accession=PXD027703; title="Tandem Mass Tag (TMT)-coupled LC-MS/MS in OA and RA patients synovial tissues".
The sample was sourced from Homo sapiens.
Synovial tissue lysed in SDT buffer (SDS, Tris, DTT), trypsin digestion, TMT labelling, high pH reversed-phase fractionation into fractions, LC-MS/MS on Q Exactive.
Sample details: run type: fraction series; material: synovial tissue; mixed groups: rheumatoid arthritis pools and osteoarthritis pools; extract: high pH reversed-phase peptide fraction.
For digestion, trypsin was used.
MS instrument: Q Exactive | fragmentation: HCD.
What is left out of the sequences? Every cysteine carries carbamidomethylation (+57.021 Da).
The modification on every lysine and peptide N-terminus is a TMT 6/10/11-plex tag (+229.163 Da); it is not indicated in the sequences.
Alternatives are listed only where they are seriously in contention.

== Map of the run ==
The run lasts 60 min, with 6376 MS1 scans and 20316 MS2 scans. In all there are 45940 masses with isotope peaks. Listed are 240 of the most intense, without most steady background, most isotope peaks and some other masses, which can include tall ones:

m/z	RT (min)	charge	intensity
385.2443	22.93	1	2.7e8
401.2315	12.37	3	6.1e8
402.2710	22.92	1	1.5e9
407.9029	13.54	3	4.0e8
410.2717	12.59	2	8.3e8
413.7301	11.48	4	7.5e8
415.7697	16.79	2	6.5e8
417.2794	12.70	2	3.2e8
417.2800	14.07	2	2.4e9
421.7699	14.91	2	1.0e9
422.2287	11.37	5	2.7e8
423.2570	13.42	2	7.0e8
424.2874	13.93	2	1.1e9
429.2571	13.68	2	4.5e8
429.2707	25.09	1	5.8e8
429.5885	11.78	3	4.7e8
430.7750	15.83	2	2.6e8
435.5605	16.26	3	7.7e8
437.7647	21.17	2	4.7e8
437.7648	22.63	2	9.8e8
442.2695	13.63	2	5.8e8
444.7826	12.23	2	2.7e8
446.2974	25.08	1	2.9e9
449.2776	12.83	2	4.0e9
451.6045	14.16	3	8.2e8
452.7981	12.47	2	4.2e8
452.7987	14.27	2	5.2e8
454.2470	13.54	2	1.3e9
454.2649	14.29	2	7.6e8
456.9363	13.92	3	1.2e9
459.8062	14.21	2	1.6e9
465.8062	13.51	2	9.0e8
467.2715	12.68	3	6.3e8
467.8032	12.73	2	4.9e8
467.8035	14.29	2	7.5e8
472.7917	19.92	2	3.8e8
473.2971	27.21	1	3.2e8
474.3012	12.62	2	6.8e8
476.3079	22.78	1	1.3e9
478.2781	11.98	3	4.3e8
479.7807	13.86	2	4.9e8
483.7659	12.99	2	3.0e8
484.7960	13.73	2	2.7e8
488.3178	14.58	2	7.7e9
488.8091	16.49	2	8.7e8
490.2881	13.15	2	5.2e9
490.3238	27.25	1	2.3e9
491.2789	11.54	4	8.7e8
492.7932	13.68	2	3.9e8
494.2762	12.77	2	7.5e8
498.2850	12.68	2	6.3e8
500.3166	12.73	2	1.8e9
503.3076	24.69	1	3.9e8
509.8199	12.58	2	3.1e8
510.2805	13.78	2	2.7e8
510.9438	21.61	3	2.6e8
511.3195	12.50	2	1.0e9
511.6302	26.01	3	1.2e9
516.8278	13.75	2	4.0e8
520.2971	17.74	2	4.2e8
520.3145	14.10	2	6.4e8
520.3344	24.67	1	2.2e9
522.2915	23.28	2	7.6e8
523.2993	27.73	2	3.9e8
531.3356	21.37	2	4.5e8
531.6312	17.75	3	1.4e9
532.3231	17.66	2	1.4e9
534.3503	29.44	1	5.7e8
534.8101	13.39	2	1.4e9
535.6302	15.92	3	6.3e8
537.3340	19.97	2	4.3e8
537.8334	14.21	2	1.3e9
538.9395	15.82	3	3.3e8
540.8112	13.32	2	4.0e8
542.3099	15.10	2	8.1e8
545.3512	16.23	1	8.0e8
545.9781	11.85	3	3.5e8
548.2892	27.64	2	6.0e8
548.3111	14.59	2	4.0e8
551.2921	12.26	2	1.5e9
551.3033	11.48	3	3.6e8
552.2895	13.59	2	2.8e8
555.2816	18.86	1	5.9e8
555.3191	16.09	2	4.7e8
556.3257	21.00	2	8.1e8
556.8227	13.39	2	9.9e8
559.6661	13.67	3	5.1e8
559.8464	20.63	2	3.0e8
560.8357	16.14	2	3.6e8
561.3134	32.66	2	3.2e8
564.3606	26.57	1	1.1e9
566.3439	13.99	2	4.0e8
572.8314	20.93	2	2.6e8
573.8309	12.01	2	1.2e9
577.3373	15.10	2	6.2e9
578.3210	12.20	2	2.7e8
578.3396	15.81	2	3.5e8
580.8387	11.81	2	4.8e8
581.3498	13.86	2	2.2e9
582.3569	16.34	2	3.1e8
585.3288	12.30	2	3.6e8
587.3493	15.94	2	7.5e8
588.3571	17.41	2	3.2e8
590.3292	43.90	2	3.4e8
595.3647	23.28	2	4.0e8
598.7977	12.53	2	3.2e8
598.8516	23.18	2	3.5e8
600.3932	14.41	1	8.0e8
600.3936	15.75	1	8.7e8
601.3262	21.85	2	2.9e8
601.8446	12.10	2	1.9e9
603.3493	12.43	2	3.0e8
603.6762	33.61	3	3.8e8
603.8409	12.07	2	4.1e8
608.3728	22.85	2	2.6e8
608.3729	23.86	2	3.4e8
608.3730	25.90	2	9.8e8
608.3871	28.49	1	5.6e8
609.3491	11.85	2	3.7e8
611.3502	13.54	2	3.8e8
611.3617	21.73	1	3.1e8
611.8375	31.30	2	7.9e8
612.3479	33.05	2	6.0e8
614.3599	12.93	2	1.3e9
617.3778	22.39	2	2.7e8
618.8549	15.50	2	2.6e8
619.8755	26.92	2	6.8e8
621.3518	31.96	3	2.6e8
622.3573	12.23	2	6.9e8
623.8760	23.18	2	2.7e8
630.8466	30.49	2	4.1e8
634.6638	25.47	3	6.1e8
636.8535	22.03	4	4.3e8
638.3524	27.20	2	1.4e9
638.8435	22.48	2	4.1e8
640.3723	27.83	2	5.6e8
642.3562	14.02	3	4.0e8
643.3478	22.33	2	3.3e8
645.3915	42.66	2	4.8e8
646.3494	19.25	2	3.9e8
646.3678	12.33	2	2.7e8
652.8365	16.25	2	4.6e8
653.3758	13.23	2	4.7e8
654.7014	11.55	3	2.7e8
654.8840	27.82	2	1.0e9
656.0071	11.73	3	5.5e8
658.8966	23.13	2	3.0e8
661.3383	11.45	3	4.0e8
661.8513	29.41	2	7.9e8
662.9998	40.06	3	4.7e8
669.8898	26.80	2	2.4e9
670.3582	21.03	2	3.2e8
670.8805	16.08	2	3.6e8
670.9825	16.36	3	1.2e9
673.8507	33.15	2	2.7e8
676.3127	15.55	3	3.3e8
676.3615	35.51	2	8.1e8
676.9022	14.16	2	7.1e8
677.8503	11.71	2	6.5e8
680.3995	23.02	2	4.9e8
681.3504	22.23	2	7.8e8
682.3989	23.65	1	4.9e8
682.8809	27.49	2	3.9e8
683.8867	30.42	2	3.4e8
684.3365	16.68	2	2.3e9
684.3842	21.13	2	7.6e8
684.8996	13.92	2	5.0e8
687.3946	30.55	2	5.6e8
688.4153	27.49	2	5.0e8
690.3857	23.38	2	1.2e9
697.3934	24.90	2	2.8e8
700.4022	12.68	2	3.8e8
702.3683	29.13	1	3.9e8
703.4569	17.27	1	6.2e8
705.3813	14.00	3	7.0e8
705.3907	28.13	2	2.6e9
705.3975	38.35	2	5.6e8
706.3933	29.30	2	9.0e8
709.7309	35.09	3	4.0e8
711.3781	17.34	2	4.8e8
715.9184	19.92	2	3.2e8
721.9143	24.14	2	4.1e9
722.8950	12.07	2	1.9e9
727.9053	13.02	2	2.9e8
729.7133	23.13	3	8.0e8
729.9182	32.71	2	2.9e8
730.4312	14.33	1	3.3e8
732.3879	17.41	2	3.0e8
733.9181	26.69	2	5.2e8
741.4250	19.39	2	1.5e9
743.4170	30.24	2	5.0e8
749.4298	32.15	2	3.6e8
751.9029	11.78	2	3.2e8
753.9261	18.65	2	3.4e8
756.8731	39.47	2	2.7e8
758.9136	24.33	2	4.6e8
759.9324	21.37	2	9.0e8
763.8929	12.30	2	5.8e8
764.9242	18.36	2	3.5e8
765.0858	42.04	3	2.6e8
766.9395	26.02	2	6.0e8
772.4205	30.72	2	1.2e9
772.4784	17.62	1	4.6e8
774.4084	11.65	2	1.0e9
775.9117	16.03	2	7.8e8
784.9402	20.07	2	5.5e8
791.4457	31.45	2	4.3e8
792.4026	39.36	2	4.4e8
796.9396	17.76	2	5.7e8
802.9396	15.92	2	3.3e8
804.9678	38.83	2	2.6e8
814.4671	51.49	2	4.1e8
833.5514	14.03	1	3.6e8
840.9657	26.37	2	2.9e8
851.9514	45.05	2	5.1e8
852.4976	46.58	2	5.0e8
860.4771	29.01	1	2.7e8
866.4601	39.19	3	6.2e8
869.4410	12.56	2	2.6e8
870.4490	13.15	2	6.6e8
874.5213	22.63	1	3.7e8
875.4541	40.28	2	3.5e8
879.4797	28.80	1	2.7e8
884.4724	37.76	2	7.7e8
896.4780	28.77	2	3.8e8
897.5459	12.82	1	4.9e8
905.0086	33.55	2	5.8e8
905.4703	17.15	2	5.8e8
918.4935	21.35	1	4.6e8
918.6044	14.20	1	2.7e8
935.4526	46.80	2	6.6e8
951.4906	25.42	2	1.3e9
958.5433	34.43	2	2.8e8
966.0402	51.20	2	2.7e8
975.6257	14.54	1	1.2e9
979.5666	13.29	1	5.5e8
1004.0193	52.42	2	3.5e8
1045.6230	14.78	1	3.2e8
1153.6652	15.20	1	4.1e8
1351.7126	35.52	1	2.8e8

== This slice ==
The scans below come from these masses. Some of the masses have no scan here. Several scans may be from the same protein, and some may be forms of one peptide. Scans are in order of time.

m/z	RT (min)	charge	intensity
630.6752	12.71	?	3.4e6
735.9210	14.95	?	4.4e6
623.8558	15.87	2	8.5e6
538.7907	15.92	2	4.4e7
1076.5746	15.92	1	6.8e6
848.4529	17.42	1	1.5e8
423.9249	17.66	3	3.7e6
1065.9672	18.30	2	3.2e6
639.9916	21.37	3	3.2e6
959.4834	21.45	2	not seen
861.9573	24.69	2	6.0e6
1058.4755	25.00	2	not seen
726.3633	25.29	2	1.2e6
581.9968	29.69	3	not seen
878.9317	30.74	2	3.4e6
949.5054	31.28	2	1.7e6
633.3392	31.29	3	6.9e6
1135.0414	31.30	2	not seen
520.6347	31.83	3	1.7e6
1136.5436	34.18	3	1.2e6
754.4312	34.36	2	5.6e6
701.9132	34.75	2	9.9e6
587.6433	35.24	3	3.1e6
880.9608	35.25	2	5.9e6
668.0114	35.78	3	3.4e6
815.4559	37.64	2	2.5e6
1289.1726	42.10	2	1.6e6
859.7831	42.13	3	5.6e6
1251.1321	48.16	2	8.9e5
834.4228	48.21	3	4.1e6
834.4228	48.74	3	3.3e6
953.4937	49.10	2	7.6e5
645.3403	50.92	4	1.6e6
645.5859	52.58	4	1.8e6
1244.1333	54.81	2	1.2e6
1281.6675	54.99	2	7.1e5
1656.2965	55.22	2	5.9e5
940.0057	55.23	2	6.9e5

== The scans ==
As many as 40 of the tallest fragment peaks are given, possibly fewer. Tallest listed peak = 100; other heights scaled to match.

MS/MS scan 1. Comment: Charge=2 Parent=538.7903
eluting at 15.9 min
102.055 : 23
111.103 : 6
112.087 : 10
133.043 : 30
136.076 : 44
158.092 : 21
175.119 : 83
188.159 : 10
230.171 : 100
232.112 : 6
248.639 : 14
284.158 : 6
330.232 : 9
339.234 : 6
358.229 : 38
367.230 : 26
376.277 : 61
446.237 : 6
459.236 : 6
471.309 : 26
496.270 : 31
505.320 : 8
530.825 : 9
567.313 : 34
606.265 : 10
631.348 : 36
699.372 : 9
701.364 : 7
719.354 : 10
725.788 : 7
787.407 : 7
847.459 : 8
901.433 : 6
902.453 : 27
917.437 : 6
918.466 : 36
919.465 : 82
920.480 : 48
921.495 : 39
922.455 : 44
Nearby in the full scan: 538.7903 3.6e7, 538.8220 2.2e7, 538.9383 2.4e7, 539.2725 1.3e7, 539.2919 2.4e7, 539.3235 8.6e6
Best hit: QICVGDR (prob. 90%)
Fragment assignments: 112.087 is imm(R-NH3); 133.043 is imm(C(cam)); 158.092 is y1-NH3; 175.119 is y1; 230.171 is whole tag; 330.232 is a1; 358.229 is b1; 446.237 is y4; 471.309 is b2; 606.265 is y5; 631.348 is b3; 719.354 is y6; 902.453 is b6

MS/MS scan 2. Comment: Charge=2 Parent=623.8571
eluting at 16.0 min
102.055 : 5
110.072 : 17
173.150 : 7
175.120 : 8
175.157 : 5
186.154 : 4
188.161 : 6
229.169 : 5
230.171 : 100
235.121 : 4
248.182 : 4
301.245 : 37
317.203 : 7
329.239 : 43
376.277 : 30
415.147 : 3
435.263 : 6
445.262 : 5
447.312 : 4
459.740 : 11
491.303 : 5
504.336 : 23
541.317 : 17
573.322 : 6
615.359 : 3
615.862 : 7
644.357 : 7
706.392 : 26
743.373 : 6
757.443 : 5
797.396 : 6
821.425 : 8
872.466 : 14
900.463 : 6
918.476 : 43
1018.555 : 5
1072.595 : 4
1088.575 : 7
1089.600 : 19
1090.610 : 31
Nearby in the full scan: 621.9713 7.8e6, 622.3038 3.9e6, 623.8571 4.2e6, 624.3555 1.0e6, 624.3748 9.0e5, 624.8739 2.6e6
Best hit: VPN(+0.98)SDQK (prob. 99%)
Fragment assignments: 230.171 is whole tag; 301.245 is a1; 329.239 is b1; 376.277 is y1; 415.147 is internal-PN(+0.98)SD; 459.740 is y6 2+; 504.336 is y2; 541.317 is b3; 706.392 is y4; 743.373 is b5; 821.425 is y5; 900.463 is y6-H2O; 918.476 is y6

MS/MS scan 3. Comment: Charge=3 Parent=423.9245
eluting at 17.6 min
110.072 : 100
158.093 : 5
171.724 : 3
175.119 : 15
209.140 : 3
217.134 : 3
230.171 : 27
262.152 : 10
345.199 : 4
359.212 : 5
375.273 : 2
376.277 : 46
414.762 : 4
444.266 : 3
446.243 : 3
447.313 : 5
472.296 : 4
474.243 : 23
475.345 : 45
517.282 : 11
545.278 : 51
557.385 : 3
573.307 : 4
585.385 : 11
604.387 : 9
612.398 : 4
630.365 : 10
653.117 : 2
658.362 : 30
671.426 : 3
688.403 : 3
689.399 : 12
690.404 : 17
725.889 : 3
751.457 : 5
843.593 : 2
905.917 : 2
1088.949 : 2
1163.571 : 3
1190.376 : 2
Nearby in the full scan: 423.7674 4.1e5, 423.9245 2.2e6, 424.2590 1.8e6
Best hit: DEALHVK (prob. 99%)
Fragment assignments: 110.072 is imm(H); 230.171 is whole tag; 345.199 is b1; 376.277 is y1; 446.243 is a2; 474.243 is b2; 475.345 is y2; 517.282 is a3; 545.278 is b3; 630.365 is a4; 658.362 is b4

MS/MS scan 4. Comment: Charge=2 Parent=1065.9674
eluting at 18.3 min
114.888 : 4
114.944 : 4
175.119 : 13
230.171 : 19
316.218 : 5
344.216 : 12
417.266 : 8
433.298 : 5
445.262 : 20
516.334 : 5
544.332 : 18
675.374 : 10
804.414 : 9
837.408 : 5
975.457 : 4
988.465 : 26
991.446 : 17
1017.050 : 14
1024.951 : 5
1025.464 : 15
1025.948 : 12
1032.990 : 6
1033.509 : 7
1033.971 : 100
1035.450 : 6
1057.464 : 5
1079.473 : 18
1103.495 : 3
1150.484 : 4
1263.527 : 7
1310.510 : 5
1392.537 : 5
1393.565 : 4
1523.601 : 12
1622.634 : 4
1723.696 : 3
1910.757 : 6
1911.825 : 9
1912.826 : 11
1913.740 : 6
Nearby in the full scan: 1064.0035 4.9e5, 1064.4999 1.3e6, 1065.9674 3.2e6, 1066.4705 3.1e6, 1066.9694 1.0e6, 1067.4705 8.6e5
Best hit: NTVMECDACGM(+15.99)QQSVR (prob. 90%)
Fragment assignments: 175.119 is y1; 230.171 is whole tag; 316.218 is a1; 344.216 is b1; 417.266 is a2; 445.262 is b2; 516.334 is a3; 544.332 is b3; 675.374 is b4; 804.414 is b5; 988.465 is y9-CH4SO; 1033.971 is precursor-CH4SO 2+; 1057.464 is precursor-NH3 2+; 1079.473 is b7; 1103.495 is y10-CH4SO; 1263.527 is y11-CH4SO; 1523.601 is y13-CH4SO

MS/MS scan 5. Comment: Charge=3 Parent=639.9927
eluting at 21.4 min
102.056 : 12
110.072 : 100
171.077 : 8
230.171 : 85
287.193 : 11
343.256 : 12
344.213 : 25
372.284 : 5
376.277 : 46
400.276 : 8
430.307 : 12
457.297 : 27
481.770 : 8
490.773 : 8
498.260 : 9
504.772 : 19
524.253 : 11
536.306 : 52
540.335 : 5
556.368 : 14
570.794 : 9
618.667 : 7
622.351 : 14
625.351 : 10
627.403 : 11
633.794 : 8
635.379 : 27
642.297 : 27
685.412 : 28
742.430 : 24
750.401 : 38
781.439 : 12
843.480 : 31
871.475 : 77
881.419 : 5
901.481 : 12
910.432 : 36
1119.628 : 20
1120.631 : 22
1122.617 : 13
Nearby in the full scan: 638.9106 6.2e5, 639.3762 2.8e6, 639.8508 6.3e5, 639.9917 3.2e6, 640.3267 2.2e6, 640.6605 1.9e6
Best hit: LNVEGEHCDVCK (prob. 99%)
Fragment assignments: 102.056 is imm(E); 110.072 is imm(H); 230.171 is whole tag; 343.256 is b1; 376.277 is y1; 457.297 is b2; 504.772 is b7 2+; 524.253 is y6 2+; 536.306 is y2; 556.368 is b3; 633.794 is b9-NH3 2+; 635.379 is y3; 642.297 is b9 2+; 685.412 is b4; 742.430 is b5; 750.401 is y4; 843.480 is a6; 871.475 is b6; 910.432 is y5

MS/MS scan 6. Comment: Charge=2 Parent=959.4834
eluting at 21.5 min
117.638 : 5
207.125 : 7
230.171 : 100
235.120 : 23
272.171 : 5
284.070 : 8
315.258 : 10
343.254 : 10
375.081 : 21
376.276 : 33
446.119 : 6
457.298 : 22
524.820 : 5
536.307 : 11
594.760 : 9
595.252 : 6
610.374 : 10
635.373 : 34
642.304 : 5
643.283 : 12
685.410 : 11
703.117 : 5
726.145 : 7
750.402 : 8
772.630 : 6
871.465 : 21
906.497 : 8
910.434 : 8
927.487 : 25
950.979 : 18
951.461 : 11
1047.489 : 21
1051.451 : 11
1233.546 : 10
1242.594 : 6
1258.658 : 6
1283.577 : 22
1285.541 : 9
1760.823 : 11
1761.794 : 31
The same neutral mass as scan 5, in a different charge state and at about the same time. Shared peaks include that scan's b4, b6, b9 2+, y1, y2, y3, y4 and y5.
Best hit: LNVEGEHCDVCK (prob. 99%)
Fragment assignments: 230.171 is whole tag; 315.258 is a1; 343.254 is b1; 376.276 is y1; 457.298 is b2; 536.307 is y2; 635.373 is y3; 642.304 is b9 2+; 685.410 is b4; 750.402 is y4; 871.465 is b6; 910.434 is y5; 950.979 is precursor-NH3 2+; 1047.489 is y6; 1233.546 is y8; 1283.577 is b9

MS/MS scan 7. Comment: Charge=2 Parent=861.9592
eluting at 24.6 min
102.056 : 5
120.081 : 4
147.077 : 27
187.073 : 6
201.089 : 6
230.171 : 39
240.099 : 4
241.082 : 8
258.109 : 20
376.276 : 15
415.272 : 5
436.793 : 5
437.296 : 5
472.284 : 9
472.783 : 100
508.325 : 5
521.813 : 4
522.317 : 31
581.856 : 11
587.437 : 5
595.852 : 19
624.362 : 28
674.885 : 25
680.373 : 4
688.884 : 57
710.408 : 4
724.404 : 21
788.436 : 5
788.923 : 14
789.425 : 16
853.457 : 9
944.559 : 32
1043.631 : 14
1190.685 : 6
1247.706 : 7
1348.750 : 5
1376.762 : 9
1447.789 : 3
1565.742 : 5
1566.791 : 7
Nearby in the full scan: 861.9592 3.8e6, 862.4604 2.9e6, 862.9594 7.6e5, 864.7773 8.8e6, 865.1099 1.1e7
Best hit: KQNDVFGEAEQ (prob. 99%)
Fragment assignments: 102.056 is imm(E); 120.081 is imm(F); 147.077 is y1; 187.073 is internal-GE; 201.089 is internal-EA; 230.171 is whole tag; 258.109 is y2-H2O; 522.317 is b5 2+; 595.852 is b6 2+; 624.362 is b7 2+; 680.373 is b8-NH3 2+; 688.884 is b8 2+; 724.404 is b9 2+; 788.923 is b10 2+; 789.425 is b10 2+ iso1; 944.559 is b4; 1043.631 is b5; 1190.685 is b6; 1376.762 is b8; 1447.789 is b9

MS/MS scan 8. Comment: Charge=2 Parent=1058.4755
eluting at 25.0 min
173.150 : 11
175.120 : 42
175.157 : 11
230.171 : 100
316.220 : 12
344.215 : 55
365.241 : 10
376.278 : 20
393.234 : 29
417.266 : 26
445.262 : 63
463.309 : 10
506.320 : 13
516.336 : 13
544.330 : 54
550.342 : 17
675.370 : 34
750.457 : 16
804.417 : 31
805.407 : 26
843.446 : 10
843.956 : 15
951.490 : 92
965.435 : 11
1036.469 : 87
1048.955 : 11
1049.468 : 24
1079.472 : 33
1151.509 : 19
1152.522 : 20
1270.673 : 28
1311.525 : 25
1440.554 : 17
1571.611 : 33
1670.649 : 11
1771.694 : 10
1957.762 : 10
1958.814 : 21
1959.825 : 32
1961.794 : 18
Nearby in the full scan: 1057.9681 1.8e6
Best hit: NTVMECDACGMQQSVR isolated at M+1 (prob. 99%)
Fragment assignments: 175.120 is y1; 230.171 is whole tag; 316.220 is a1; 344.215 is b1; 417.266 is a2; 445.262 is b2; 516.336 is a3; 544.330 is b3; 675.370 is b4; 804.417 is b5; 805.407 is y7; 965.435 is y8; 1036.469 is y9; 1048.955 is precursor-H2O 2+; 1049.468 is precursor-NH3 2+; 1079.472 is b7; 1151.509 is y10; 1152.522 is y10 iso1; 1311.525 is y11; 1440.554 is y12; 1571.611 is y13

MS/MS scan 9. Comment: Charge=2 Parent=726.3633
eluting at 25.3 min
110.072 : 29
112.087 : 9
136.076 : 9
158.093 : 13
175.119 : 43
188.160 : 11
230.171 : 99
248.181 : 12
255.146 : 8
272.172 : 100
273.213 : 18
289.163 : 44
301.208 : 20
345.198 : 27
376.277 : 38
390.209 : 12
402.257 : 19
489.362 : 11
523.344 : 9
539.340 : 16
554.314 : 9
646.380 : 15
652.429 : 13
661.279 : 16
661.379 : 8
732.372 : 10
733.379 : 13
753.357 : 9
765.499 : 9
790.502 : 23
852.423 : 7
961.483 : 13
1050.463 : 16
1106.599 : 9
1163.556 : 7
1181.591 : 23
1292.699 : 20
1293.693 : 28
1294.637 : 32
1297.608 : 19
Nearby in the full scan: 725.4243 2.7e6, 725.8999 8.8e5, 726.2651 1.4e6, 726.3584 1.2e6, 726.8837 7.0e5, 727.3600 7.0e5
Best hit: ATPFIECN(+0.98)GGR (prob. 99%)
Fragment assignments: 112.087 is imm(R-NH3); 158.093 is y1-NH3; 175.119 is y1; 230.171 is whole tag; 273.213 is a1; 289.163 is y3; 301.208 is b1; 402.257 is b2; 646.380 is b4; 1050.463 is y9; 1163.556 is b8

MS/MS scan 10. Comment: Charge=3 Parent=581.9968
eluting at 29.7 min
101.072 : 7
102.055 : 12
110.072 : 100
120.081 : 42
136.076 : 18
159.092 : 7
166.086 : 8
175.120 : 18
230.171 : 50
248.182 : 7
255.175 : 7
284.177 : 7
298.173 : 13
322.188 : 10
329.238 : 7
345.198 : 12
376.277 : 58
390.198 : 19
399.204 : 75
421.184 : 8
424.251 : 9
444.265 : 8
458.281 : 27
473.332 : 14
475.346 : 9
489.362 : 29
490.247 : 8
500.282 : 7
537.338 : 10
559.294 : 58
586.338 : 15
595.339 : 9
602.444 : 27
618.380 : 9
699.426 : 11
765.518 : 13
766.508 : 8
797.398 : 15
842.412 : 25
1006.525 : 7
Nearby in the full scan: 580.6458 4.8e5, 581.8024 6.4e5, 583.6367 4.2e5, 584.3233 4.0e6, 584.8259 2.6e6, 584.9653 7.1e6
Best hit: DVDPGEHYILK (prob. 99%)
Fragment assignments: 102.055 is imm(E); 110.072 is imm(H); 136.076 is imm(Y); 230.171 is whole tag; 345.198 is b1; 376.277 is y1; 421.184 is internal-PGEH; 444.265 is b2; 489.362 is y2; 559.294 is b3; 602.444 is y3; 842.412 is b6

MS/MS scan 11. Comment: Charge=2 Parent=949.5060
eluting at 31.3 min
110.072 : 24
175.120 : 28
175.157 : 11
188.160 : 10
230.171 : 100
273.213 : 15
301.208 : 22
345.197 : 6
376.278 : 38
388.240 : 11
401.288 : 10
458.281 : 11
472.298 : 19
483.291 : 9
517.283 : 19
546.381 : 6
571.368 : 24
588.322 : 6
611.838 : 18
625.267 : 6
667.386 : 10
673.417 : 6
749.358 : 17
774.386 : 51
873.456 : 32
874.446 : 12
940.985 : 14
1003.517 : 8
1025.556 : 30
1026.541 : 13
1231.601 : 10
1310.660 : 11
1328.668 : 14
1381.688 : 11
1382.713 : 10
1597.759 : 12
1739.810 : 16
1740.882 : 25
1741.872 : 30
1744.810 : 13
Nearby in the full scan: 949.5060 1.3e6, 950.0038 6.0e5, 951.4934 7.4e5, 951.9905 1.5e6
Best hit: ASEAGEVPFNHEILR (prob. 99%)
Fragment assignments: 110.072 is imm(H); 175.120 is y1; 230.171 is whole tag; 273.213 is a1; 301.208 is b1; 388.240 is b2; 401.288 is y3; 517.283 is b3; 588.322 is b4; 667.386 is y5; 749.358 is b12 2+; 774.386 is b6; 873.456 is b7; 940.985 is precursor-NH3 2+; 1025.556 is y8

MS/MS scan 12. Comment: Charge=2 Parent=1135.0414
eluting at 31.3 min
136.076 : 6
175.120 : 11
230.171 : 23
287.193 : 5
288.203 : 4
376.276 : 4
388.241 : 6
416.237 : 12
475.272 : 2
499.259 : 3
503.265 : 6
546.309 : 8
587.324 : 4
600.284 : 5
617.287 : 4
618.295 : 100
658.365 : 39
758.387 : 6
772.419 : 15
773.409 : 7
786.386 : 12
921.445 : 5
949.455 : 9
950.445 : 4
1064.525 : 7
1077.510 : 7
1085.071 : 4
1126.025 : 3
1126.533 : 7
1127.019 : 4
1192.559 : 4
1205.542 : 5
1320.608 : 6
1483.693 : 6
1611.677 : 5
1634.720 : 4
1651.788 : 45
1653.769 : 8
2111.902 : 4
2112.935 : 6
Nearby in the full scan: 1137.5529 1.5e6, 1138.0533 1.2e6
Best hit: GESDPAYQQYQDAANNLR (prob. 99%)
Fragment assignments: 136.076 is imm(Y); 175.120 is y1; 230.171 is whole tag; 287.193 is b1; 288.203 is y2; 388.241 is a2; 416.237 is b2; 475.272 is a3; 499.259 is y4-NH3; 503.265 is b3; 587.324 is y5; 600.284 is b4-H2O; 618.295 is b4; 658.365 is y6; 758.387 is a6; 786.386 is b6; 949.455 is b7; 1064.525 is y9; 1077.510 is b8; 1126.025 is precursor-H2O 2+; 1126.533 is precursor-NH3 2+; 1192.559 is y10; 1205.542 is b9; 1320.608 is y11; 1483.693 is y12; 1651.788 is y14

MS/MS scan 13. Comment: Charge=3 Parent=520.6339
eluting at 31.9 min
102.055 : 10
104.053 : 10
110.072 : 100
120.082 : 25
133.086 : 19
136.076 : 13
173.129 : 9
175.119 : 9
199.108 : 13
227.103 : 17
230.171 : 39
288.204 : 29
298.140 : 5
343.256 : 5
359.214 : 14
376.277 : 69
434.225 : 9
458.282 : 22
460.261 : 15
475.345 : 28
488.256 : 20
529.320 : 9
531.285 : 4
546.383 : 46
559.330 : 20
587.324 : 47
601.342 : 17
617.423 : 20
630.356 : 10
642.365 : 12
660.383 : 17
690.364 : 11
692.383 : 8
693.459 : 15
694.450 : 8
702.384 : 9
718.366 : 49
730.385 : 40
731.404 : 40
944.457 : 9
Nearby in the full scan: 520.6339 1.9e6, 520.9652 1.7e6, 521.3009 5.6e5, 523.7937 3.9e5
Best hit: EEIEHFGIK (prob. 99%)
Fragment assignments: 102.055 is imm(E); 110.072 is imm(H); 120.082 is imm(F); 230.171 is whole tag; 359.214 is b1; 376.277 is y1; 434.225 is b5 2+; 460.261 is a2; 488.256 is b2; 546.383 is y3; 601.342 is b3; 730.385 is b4

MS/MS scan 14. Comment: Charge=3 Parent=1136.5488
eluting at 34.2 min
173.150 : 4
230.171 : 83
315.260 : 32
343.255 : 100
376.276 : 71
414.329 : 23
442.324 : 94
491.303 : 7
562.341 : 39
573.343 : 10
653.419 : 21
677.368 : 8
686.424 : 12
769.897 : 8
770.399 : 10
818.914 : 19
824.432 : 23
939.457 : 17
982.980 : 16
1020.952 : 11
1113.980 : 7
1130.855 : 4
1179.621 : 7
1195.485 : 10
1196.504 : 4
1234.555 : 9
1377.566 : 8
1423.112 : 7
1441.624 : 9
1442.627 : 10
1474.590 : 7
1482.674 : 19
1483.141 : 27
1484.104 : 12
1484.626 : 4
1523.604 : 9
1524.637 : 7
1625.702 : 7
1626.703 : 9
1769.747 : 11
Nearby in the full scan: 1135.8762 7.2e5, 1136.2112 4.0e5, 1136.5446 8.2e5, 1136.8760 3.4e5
Best hit: LVPNPGQEDADRDGVGDVCQDDFDADK isolated at M+2 (prob. 60%); alternatively LVPNPGQEDADRDGVGDVCQ(+0.98)DDFDADK isolated at M+1 (prob. 30%)
Either deamidation, or the instrument picked a heavier isotope.
Fragment assignments under the best match: 230.171 is whole tag; 315.260 is a1; 343.255 is b1; 376.276 is y1; 414.329 is a2; 442.324 is b2; 491.303 is y2; 562.341 is y3; 653.419 is b4; 677.368 is y4; 818.914 is b13 2+; 824.432 is y5; 939.457 is y6; 982.980 is b17 2+; 1020.952 is y16 2+; 1179.621 is b9

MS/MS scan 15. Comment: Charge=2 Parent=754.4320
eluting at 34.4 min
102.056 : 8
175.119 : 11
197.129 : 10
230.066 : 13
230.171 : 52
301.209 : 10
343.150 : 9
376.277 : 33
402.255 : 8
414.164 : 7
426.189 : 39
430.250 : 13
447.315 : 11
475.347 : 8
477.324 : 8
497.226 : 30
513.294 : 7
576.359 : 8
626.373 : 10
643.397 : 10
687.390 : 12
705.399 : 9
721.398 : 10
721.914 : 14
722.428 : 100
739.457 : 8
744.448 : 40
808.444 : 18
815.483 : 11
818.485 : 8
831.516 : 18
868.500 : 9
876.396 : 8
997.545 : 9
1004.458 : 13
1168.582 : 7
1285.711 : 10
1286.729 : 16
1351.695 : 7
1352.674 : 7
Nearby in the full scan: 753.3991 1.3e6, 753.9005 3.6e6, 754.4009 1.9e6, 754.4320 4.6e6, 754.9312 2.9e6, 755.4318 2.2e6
Best hit: AEM(+15.99)LLEEAK (prob. 90%)
Fragment assignments: 102.056 is imm(E); 230.171 is whole tag; 301.209 is b1; 376.277 is y1; 402.255 is a2; 430.250 is b2; 447.315 is y2; 576.359 is y3; 626.373 is b4-CH4SO; 687.390 is y4-H2O; 705.399 is y4; 722.428 is precursor-CH4SO 2+; 739.457 is b5-CH4SO; 818.485 is y5; 868.500 is b6-CH4SO; 997.545 is b7-CH4SO

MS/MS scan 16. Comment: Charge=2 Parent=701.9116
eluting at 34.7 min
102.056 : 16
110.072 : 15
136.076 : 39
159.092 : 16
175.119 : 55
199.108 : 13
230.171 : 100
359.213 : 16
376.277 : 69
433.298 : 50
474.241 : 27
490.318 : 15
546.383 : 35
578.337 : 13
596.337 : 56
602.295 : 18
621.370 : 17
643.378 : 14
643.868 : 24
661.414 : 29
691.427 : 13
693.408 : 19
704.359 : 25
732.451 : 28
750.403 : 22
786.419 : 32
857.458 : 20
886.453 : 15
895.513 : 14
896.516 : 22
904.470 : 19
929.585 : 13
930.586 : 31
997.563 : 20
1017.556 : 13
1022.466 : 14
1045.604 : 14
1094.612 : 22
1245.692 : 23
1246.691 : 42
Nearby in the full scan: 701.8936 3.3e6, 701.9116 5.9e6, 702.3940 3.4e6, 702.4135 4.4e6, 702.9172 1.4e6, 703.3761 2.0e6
Best hit: EDGAISTIVLR (prob. 90%)
Fragment assignments: 102.056 is imm(E); 175.119 is y1; 230.171 is whole tag; 359.213 is b1; 474.241 is b2; 602.295 is b4; 929.585 is y9

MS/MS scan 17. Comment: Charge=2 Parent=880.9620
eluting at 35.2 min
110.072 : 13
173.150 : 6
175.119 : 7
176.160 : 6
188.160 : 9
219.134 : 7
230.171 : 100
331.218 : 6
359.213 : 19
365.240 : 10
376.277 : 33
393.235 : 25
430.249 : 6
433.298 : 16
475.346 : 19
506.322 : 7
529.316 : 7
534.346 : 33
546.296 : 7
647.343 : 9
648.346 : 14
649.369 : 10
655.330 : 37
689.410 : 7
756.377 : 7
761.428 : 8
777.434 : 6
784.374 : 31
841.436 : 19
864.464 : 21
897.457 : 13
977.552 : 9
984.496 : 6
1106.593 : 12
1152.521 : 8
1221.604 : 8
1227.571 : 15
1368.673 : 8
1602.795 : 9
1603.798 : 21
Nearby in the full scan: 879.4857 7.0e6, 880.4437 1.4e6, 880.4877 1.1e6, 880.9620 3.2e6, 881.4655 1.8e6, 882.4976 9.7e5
Best hit: YFDEISQDTGK (prob. 99%)
Fragment assignments: 230.171 is whole tag; 365.240 is a1; 376.277 is y1; 393.235 is b1; 433.298 is y2; 534.346 is y3; 649.369 is y4; 655.330 is b3; 756.377 is a4; 777.434 is y5; 784.374 is b4; 864.464 is y6; 897.457 is b5; 977.552 is y7; 984.496 is b6; 1106.593 is y8; 1227.571 is b8

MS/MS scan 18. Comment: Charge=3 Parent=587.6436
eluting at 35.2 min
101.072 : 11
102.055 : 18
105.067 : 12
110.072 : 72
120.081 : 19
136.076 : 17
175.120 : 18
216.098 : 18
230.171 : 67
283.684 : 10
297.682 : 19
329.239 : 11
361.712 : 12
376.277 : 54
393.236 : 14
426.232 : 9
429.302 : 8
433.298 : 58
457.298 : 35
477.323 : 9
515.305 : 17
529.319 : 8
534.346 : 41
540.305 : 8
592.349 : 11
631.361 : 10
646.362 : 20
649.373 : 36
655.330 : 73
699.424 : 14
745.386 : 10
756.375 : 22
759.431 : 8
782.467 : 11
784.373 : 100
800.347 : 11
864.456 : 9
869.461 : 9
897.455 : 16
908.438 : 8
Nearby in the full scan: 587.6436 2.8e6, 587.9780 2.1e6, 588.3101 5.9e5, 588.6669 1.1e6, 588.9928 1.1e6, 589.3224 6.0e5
Same neutral mass as scan 17, at another charge and at about the same time. Shared peaks include scan 17's b3, b4, b5, y1, y2, y3, y4 and y6.
Best hit: YFDEISQDTGK (prob. 99%)
Fragment assignments: 101.072 is imm(Q); 102.055 is imm(E); 120.081 is imm(F); 136.076 is imm(Y); 216.098 is internal-SQ; 230.171 is whole tag; 376.277 is y1; 393.236 is b1; 433.298 is y2; 534.346 is y3; 540.305 is b2; 631.361 is y4-H2O; 649.373 is y4; 655.330 is b3; 756.375 is a4; 784.373 is b4; 864.456 is y6; 869.461 is a5; 897.455 is b5

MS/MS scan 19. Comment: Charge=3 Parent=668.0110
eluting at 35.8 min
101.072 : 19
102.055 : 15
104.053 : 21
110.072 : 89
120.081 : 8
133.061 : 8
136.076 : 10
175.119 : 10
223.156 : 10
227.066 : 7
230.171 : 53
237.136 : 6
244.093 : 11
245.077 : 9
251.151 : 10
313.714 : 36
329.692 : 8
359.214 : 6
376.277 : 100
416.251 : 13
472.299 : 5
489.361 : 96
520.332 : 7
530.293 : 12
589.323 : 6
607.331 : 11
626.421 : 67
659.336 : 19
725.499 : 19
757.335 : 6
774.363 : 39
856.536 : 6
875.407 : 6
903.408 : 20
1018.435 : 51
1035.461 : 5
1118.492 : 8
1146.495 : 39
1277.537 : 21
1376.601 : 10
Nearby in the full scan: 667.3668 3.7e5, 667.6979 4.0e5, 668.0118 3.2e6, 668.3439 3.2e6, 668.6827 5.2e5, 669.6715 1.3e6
Best hit: WNEDEDQMVHLK (prob. 99%)
Fragment assignments: 101.072 is imm(Q); 102.055 is imm(E); 104.053 is imm(M); 110.072 is imm(H); 223.156 is internal-HL-CO; 227.066 is internal-ED-H2O; 230.171 is whole tag; 237.136 is internal-VH; 244.093 is internal-NE; 245.077 is internal-ED; 251.151 is internal-HL; 313.714 is y3 2+; 376.277 is y1; 416.251 is b1; 489.361 is y2; 530.293 is b2; 626.421 is y3; 659.336 is b3; 757.335 is b10 2+; 774.363 is b4; 856.536 is y5; 875.407 is a5; 903.408 is b5; 1018.435 is b6; 1118.492 is a7; 1146.495 is b7; 1277.537 is b8; 1376.601 is b9

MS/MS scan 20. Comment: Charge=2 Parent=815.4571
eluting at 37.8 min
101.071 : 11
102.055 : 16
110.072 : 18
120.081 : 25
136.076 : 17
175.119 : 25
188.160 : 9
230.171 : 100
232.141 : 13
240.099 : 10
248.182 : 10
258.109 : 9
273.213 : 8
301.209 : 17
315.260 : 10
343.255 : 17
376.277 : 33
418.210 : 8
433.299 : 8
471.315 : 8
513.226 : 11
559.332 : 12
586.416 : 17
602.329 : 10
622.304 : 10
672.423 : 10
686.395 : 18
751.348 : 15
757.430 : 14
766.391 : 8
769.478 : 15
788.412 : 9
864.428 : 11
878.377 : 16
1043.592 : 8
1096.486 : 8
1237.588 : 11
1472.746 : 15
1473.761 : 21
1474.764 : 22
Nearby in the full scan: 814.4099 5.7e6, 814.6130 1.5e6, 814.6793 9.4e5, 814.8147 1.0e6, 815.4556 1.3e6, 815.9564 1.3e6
Best hit: ALGLEESLVQEGR (prob. 90%)
Fragment assignments: 101.071 is imm(Q); 102.055 is imm(E); 175.119 is y1; 230.171 is whole tag; 232.141 is y2; 273.213 is a1; 301.209 is b1; 471.315 is b3

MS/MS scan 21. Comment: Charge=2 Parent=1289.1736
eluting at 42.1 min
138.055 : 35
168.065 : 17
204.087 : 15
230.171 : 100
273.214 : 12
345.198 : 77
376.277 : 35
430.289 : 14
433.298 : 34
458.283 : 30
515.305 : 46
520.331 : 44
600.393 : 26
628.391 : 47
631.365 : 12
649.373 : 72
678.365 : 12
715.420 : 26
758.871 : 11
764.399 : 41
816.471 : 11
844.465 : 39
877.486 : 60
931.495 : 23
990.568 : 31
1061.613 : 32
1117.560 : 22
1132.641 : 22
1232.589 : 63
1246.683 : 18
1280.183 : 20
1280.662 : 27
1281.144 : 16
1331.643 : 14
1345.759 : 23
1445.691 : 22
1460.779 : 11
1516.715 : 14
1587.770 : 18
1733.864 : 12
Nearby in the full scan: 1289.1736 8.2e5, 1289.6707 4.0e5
Best hit: DLGLSESGEDVNAAILDESGK (prob. 99%)
Fragment assignments: 230.171 is whole tag; 345.198 is b1; 376.277 is y1; 430.289 is a2; 433.298 is y2; 458.283 is b2; 515.305 is b3; 520.331 is y3; 600.393 is a4; 628.391 is b4; 631.365 is y4-H2O; 649.373 is y4; 715.420 is b5; 764.399 is y5; 816.471 is a6; 844.465 is b6; 877.486 is y6; 931.495 is b7; 990.568 is y7; 1061.613 is y8; 1117.560 is b9; 1132.641 is y9; 1232.589 is b10; 1246.683 is y10; 1280.662 is precursor-NH3 2+; 1331.643 is b11; 1345.759 is y11; 1445.691 is b12; 1460.779 is y12; 1587.770 is b14; 1733.864 is y15

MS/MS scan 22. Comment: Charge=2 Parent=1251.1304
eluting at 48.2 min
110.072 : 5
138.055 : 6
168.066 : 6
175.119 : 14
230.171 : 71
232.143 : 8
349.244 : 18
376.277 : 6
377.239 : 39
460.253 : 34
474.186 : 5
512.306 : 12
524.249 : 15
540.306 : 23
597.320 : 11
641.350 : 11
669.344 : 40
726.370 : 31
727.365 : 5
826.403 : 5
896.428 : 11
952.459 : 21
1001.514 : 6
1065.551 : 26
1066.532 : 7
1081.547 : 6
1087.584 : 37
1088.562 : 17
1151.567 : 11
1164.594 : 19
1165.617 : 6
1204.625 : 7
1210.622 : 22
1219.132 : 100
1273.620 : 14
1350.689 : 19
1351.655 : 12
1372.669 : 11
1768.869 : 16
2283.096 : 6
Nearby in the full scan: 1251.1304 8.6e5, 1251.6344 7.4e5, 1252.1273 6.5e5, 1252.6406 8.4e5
Best hit: FYEGPELVADSNVVLDTTM(+15.99)R (prob. 99%)
Fragment assignments: 175.119 is y1; 230.171 is whole tag; 349.244 is a1; 377.239 is b1; 460.253 is y4-CH4SO; 512.306 is a2; 524.249 is y4; 540.306 is b2; 641.350 is a3; 669.344 is b3; 726.370 is b4; 952.459 is b6; 1065.551 is b7; 1151.567 is y10; 1164.594 is b8; 1219.132 is precursor-CH4SO 2+; 1350.689 is b10

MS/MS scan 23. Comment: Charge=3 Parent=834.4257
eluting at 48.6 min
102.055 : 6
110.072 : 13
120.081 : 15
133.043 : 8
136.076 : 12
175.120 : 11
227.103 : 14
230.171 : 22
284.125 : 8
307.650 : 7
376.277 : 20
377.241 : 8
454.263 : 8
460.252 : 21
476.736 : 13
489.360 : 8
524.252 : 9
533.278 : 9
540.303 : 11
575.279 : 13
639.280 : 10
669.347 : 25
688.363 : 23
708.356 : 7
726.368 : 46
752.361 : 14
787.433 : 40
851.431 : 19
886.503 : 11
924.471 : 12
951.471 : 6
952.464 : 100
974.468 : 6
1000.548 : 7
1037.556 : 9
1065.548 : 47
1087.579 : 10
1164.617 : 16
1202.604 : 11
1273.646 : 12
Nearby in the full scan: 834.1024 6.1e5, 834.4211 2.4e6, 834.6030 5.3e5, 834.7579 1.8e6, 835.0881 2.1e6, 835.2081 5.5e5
The same neutral mass as scan 22, in a different charge state and at about the same time. Recurring here: scan 22's b2, b3, b4, b6, b7, b8, y1 and y4.
Best hit: FYEGPELVADSNVVLDTTM(+15.99)R (prob. 99%)
Fragment assignments: 102.055 is imm(E); 120.081 is imm(F); 136.076 is imm(Y); 175.120 is y1; 227.103 is internal-PE; 230.171 is whole tag; 284.125 is internal-EGP; 377.241 is b1; 460.252 is y4-CH4SO; 524.252 is y4; 540.303 is b2; 575.279 is y5-CH4SO; 639.280 is y5; 669.347 is b3; 688.363 is y6-CH4SO; 708.356 is b4-H2O; 726.368 is b4; 752.361 is y6; 787.433 is y7-CH4SO; 851.431 is y7; 886.503 is y8-CH4SO; 924.471 is a6; 952.464 is b6; 1000.548 is y9-CH4SO; 1037.556 is a7; 1065.548 is b7; 1087.579 is y10-CH4SO; 1164.617 is b8; 1202.604 is y11-CH4SO; 1273.646 is y12-CH4SO

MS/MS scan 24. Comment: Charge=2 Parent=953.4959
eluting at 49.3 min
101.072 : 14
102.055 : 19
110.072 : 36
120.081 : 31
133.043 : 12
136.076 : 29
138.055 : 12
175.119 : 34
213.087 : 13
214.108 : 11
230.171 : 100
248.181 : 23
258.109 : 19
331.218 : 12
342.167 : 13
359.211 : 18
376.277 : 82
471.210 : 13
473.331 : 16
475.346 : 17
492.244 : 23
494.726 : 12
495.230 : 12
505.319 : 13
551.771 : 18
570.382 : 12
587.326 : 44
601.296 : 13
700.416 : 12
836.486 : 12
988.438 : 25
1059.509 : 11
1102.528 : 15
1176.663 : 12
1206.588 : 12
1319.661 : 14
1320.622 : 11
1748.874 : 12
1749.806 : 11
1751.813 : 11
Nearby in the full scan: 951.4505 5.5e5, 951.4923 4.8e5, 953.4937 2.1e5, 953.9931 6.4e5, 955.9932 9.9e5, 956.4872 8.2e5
Best hit: ELDIFGLNPADESTR (prob. 90%)
Fragment assignments: 102.055 is imm(E); 120.081 is imm(F); 175.119 is y1; 230.171 is whole tag; 331.218 is a1; 359.211 is b1; 492.244 is y4; 587.326 is b3; 700.416 is b4; 1059.509 is y10; 1206.588 is y11; 1319.661 is y12

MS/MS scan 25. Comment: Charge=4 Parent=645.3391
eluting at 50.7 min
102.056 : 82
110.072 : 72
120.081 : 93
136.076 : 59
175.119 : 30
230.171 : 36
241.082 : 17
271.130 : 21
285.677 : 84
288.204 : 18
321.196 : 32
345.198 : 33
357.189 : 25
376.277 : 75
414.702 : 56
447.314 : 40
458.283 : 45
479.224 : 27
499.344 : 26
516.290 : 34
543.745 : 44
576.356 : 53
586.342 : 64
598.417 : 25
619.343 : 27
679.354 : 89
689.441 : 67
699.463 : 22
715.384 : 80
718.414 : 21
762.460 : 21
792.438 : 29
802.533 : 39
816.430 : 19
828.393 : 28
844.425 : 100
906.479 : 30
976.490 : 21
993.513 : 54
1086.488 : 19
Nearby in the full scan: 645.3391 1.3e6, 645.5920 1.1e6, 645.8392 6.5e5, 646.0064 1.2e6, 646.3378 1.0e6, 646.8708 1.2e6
Best hit: DGM(+15.99)LDDEEFALASHLIEAK (prob. 90%)
Fragment assignments: 102.056 is imm(E); 110.072 is imm(H); 120.081 is imm(F); 230.171 is whole tag; 345.198 is b1; 376.277 is y1; 447.314 is y2; 576.356 is y3; 689.441 is y4; 802.533 is y5; 828.393 is b6-CH4SO; 1086.488 is b8-CH4SO
Probably mixed in: DLQEEVSNLYNNIR (3+), giving 175.119 is y1; 288.204 is y2; 458.283 is b2; 516.290 is y4; 586.342 is b3; 679.354 is y5; 715.384 is b4; 792.438 is y6; 844.425 is b5; 906.479 is y7; 993.513 is y8

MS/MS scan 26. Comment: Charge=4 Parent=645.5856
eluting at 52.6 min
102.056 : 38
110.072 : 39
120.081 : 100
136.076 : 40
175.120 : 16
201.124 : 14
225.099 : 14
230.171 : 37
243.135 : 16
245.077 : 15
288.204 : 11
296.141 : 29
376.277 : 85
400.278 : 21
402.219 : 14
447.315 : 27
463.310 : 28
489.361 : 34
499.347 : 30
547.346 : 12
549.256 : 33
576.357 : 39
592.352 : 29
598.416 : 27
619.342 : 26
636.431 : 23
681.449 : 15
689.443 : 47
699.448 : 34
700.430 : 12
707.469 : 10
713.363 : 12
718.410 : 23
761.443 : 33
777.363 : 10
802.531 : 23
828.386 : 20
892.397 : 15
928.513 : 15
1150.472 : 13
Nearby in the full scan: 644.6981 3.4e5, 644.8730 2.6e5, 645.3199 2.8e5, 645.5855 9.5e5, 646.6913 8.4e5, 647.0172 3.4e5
Best hit: DGM(+15.99)LDDEEFALASHLIEAK isolated at M+1 (prob. 99%)
Fragment assignments: 102.056 is imm(E); 110.072 is imm(H); 120.081 is imm(F); 225.099 is internal-SH; 230.171 is whole tag; 243.135 is internal-IE; 245.077 is internal-DE; 376.277 is y1; 402.219 is b2; 447.315 is y2; 549.256 is b3; 576.357 is y3; 689.443 is y4; 777.363 is b5; 802.531 is y5; 892.397 is b6; 1150.472 is b8

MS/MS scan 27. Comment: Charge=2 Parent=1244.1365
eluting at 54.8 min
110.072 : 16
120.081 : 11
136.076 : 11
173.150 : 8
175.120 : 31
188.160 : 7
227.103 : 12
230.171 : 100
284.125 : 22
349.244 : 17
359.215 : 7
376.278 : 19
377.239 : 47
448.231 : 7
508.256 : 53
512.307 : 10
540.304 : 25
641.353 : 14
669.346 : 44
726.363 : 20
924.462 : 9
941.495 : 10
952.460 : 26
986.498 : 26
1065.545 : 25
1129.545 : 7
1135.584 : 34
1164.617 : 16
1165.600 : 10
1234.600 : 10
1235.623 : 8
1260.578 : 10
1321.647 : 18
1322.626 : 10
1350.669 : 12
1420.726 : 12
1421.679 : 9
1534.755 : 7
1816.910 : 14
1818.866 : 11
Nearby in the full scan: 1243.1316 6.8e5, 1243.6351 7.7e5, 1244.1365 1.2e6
Best hit: FYEGPELVADSNVVLDTTMR isolated at M+2 (prob. 99%)
Fragment assignments: 120.081 is imm(F); 136.076 is imm(Y); 175.120 is y1; 227.103 is internal-PE; 230.171 is whole tag; 284.125 is internal-EGP; 349.244 is a1; 377.239 is b1; 508.256 is y4; 512.307 is a2; 540.304 is b2; 641.353 is a3; 669.346 is b3; 726.363 is b4; 924.462 is a6; 952.460 is b6; 1065.545 is b7; 1135.584 is y10; 1164.617 is b8; 1321.647 is y12; 1350.669 is b10; 1420.726 is y13; 1816.910 is y17

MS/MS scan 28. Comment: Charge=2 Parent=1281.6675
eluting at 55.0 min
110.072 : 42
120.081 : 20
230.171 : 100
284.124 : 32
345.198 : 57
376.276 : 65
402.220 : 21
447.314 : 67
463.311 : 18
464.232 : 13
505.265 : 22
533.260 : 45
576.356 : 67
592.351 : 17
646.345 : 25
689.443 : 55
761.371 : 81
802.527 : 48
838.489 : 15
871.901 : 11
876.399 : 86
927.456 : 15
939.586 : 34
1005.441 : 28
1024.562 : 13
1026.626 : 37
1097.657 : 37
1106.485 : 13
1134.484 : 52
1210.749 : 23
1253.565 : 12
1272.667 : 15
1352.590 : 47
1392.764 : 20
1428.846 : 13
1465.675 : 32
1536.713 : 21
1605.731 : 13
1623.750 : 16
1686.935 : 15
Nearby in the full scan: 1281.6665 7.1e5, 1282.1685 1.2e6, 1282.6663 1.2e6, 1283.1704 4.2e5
Relative to scan 25, the neutral mass is about 16.01 Da lighter. The peaks in common include that scan's b1, y1, y2, y3, y4 and y5.
Best hit: DGMLDDEEFALASHLIEAK (prob. 99%)
Fragment assignments: 110.072 is imm(H); 120.081 is imm(F); 230.171 is whole tag; 345.198 is b1; 376.276 is y1; 402.220 is b2; 447.314 is y2; 505.265 is a3; 533.260 is b3; 576.356 is y3; 646.345 is b4; 689.443 is y4; 761.371 is b5; 802.527 is y5; 871.901 is b14-H2O 2+; 876.399 is b6; 939.586 is y6; 1005.441 is b7; 1026.626 is y7; 1097.657 is y8; 1106.485 is a8; 1134.484 is b8; 1210.749 is y9; 1272.667 is precursor-H2O 2+; 1352.590 is b10; 1428.846 is y11; 1465.675 is b11; 1536.713 is b12; 1605.731 is b13-H2O; 1623.750 is b13; 1686.935 is y13

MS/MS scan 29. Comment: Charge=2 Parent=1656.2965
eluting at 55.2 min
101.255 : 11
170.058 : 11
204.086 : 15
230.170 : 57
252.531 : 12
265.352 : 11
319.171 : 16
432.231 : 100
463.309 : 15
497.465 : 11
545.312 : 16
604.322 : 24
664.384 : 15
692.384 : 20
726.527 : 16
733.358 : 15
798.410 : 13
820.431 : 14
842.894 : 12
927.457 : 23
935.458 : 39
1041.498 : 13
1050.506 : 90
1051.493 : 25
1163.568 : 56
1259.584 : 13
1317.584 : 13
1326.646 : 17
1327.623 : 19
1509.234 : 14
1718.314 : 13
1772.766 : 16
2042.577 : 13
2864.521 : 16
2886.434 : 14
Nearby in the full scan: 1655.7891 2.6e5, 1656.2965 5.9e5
Best hit: SDLFQDDLYPDTAGPEAALEAEEWVSGR isolated at M+1 (prob. 90%)
Fragment assignments: 230.170 is whole tag; 319.171 is y3; 432.231 is b2; 545.312 is b3; 604.322 is y5; 664.384 is a4; 692.384 is b4; 733.358 is y6; 820.431 is b5; 935.458 is b6; 1050.506 is b7; 1163.568 is b8; 1326.646 is b9

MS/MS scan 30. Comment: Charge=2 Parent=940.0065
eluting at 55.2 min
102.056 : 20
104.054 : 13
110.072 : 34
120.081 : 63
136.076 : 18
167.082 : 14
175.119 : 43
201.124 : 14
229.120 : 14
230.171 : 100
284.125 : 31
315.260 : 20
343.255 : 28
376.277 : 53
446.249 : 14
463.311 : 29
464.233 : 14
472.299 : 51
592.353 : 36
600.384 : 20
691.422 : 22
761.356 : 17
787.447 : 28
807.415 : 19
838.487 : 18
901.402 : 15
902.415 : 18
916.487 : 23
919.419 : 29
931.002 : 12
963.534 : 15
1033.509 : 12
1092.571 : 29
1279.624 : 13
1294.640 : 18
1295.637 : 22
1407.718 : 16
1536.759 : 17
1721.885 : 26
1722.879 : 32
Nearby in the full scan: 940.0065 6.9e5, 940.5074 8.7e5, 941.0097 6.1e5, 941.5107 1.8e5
Best hit: LEISDEFSEAIGALR (prob. 99%)
Fragment assignments: 102.056 is imm(E); 120.081 is imm(F); 175.119 is y1; 230.171 is whole tag; 315.260 is a1; 343.255 is b1; 472.299 is b2; 600.384 is y6; 787.447 is b5; 916.487 is b6; 931.002 is precursor-H2O 2+; 963.534 is y9; 1092.571 is y10; 1279.624 is b9; 1294.640 is y12; 1295.637 is y12 iso1; 1407.718 is y13; 1536.759 is y14

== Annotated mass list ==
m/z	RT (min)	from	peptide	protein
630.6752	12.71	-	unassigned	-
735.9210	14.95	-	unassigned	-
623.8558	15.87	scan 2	VPN(+0.98)SDQK	COMP
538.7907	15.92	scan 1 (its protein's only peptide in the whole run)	QICVGDR	CTSG (rests on one peptide)
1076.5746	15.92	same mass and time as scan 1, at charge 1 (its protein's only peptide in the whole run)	QICVGDR	CTSG (rests on one peptide)
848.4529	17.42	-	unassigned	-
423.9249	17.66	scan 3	DEALHVK	MAP1A
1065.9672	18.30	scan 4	NTVMECDACGM(+15.99)QQSVR	COMP
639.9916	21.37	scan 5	LNVEGEHCDVCK	LAMB1
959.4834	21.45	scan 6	LNVEGEHCDVCK	LAMB1
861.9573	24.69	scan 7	KQNDVFGEAEQ	GDI1
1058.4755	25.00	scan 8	NTVMECDACGMQQSVR isolated at M+1	COMP
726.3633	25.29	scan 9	ATPFIECN(+0.98)GGR	COL4A2
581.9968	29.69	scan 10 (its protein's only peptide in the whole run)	DVDPGEHYILK	ARG1 (rests on one peptide)
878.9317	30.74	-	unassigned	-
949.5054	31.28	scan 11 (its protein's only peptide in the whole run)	ASEAGEVPFNHEILR	COPS6 (rests on one peptide)
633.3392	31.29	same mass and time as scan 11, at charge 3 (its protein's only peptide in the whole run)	ASEAGEVPFNHEILR	COPS6 (rests on one peptide)
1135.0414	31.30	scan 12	GESDPAYQQYQDAANNLR	PDIA4
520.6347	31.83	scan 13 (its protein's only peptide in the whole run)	EEIEHFGIK	SEPTIN4 (rests on one peptide)
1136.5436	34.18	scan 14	LVPNPGQEDADRDGVGDVCQDDFDADK isolated at M+2 (uncertain)	COMP
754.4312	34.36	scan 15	AEM(+15.99)LLEEAK	LAMB1
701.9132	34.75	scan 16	EDGAISTIVLR	CCT8
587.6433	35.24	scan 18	YFDEISQDTGK	ETF1
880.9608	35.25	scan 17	YFDEISQDTGK	ETF1
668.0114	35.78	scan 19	WNEDEDQMVHLK	DPYD
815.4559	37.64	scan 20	ALGLEESLVQEGR	MAP1A
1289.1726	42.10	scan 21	DLGLSESGEDVNAAILDESGK	PDIA4
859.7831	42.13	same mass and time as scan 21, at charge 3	DLGLSESGEDVNAAILDESGK	PDIA4
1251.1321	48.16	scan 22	FYEGPELVADSNVVLDTTM(+15.99)R	COMP
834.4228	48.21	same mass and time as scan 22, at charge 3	FYEGPELVADSNVVLDTTM(+15.99)R	COMP
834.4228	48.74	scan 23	FYEGPELVADSNVVLDTTM(+15.99)R	COMP
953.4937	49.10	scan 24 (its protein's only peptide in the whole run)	ELDIFGLNPADESTR	PDGFRA (rests on one peptide)
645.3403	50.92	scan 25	DGM(+15.99)LDDEEFALASHLIEAK	EHD2
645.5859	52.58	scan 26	DGM(+15.99)LDDEEFALASHLIEAK isolated at M+1	EHD2
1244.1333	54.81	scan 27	FYEGPELVADSNVVLDTTMR isolated at M+2	COMP
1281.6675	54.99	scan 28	DGMLDDEEFALASHLIEAK	EHD2
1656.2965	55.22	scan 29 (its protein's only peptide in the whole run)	SDLFQDDLYPDTAGPEAALEAEEWVSGR isolated at M+1	CORO1B (rests on one peptide)
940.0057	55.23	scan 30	LEISDEFSEAIGALR	EHD2

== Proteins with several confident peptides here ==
- Scans 2, 4, 8, 14, 22, 23 and 27: 4 peptides of Cartilage oligomeric matrix protein (COMP, P49747). These scans cover residues 64-79, 390-396, 486-512 and 699-718 of its 757 residues.
- Scans 3 and 20: 2 peptides of Microtubule-associated protein 1A (MAP1A, P78559). These scans cover residues 1391-1397 and 1620-1632 of its 2803 residues.
- Scans 5, 6 and 15: 2 peptides of Laminin subunit beta-1 (LAMB1, P07942). These scans cover residues 430-441 and 1571-1579 of its 1786 residues.
- Scans 12 and 21: 2 peptides of Protein disulfide-isomerase A4 (PDIA4, P13667). These scans cover residues 314-331 and 464-484 of its 645 residues.
- Scans 25, 26, 28 and 30: 2 peptides of EH domain-containing protein 2 (EHD2, Q9NZN4). These scans cover residues 194-208 and 498-516 of its 543 residues.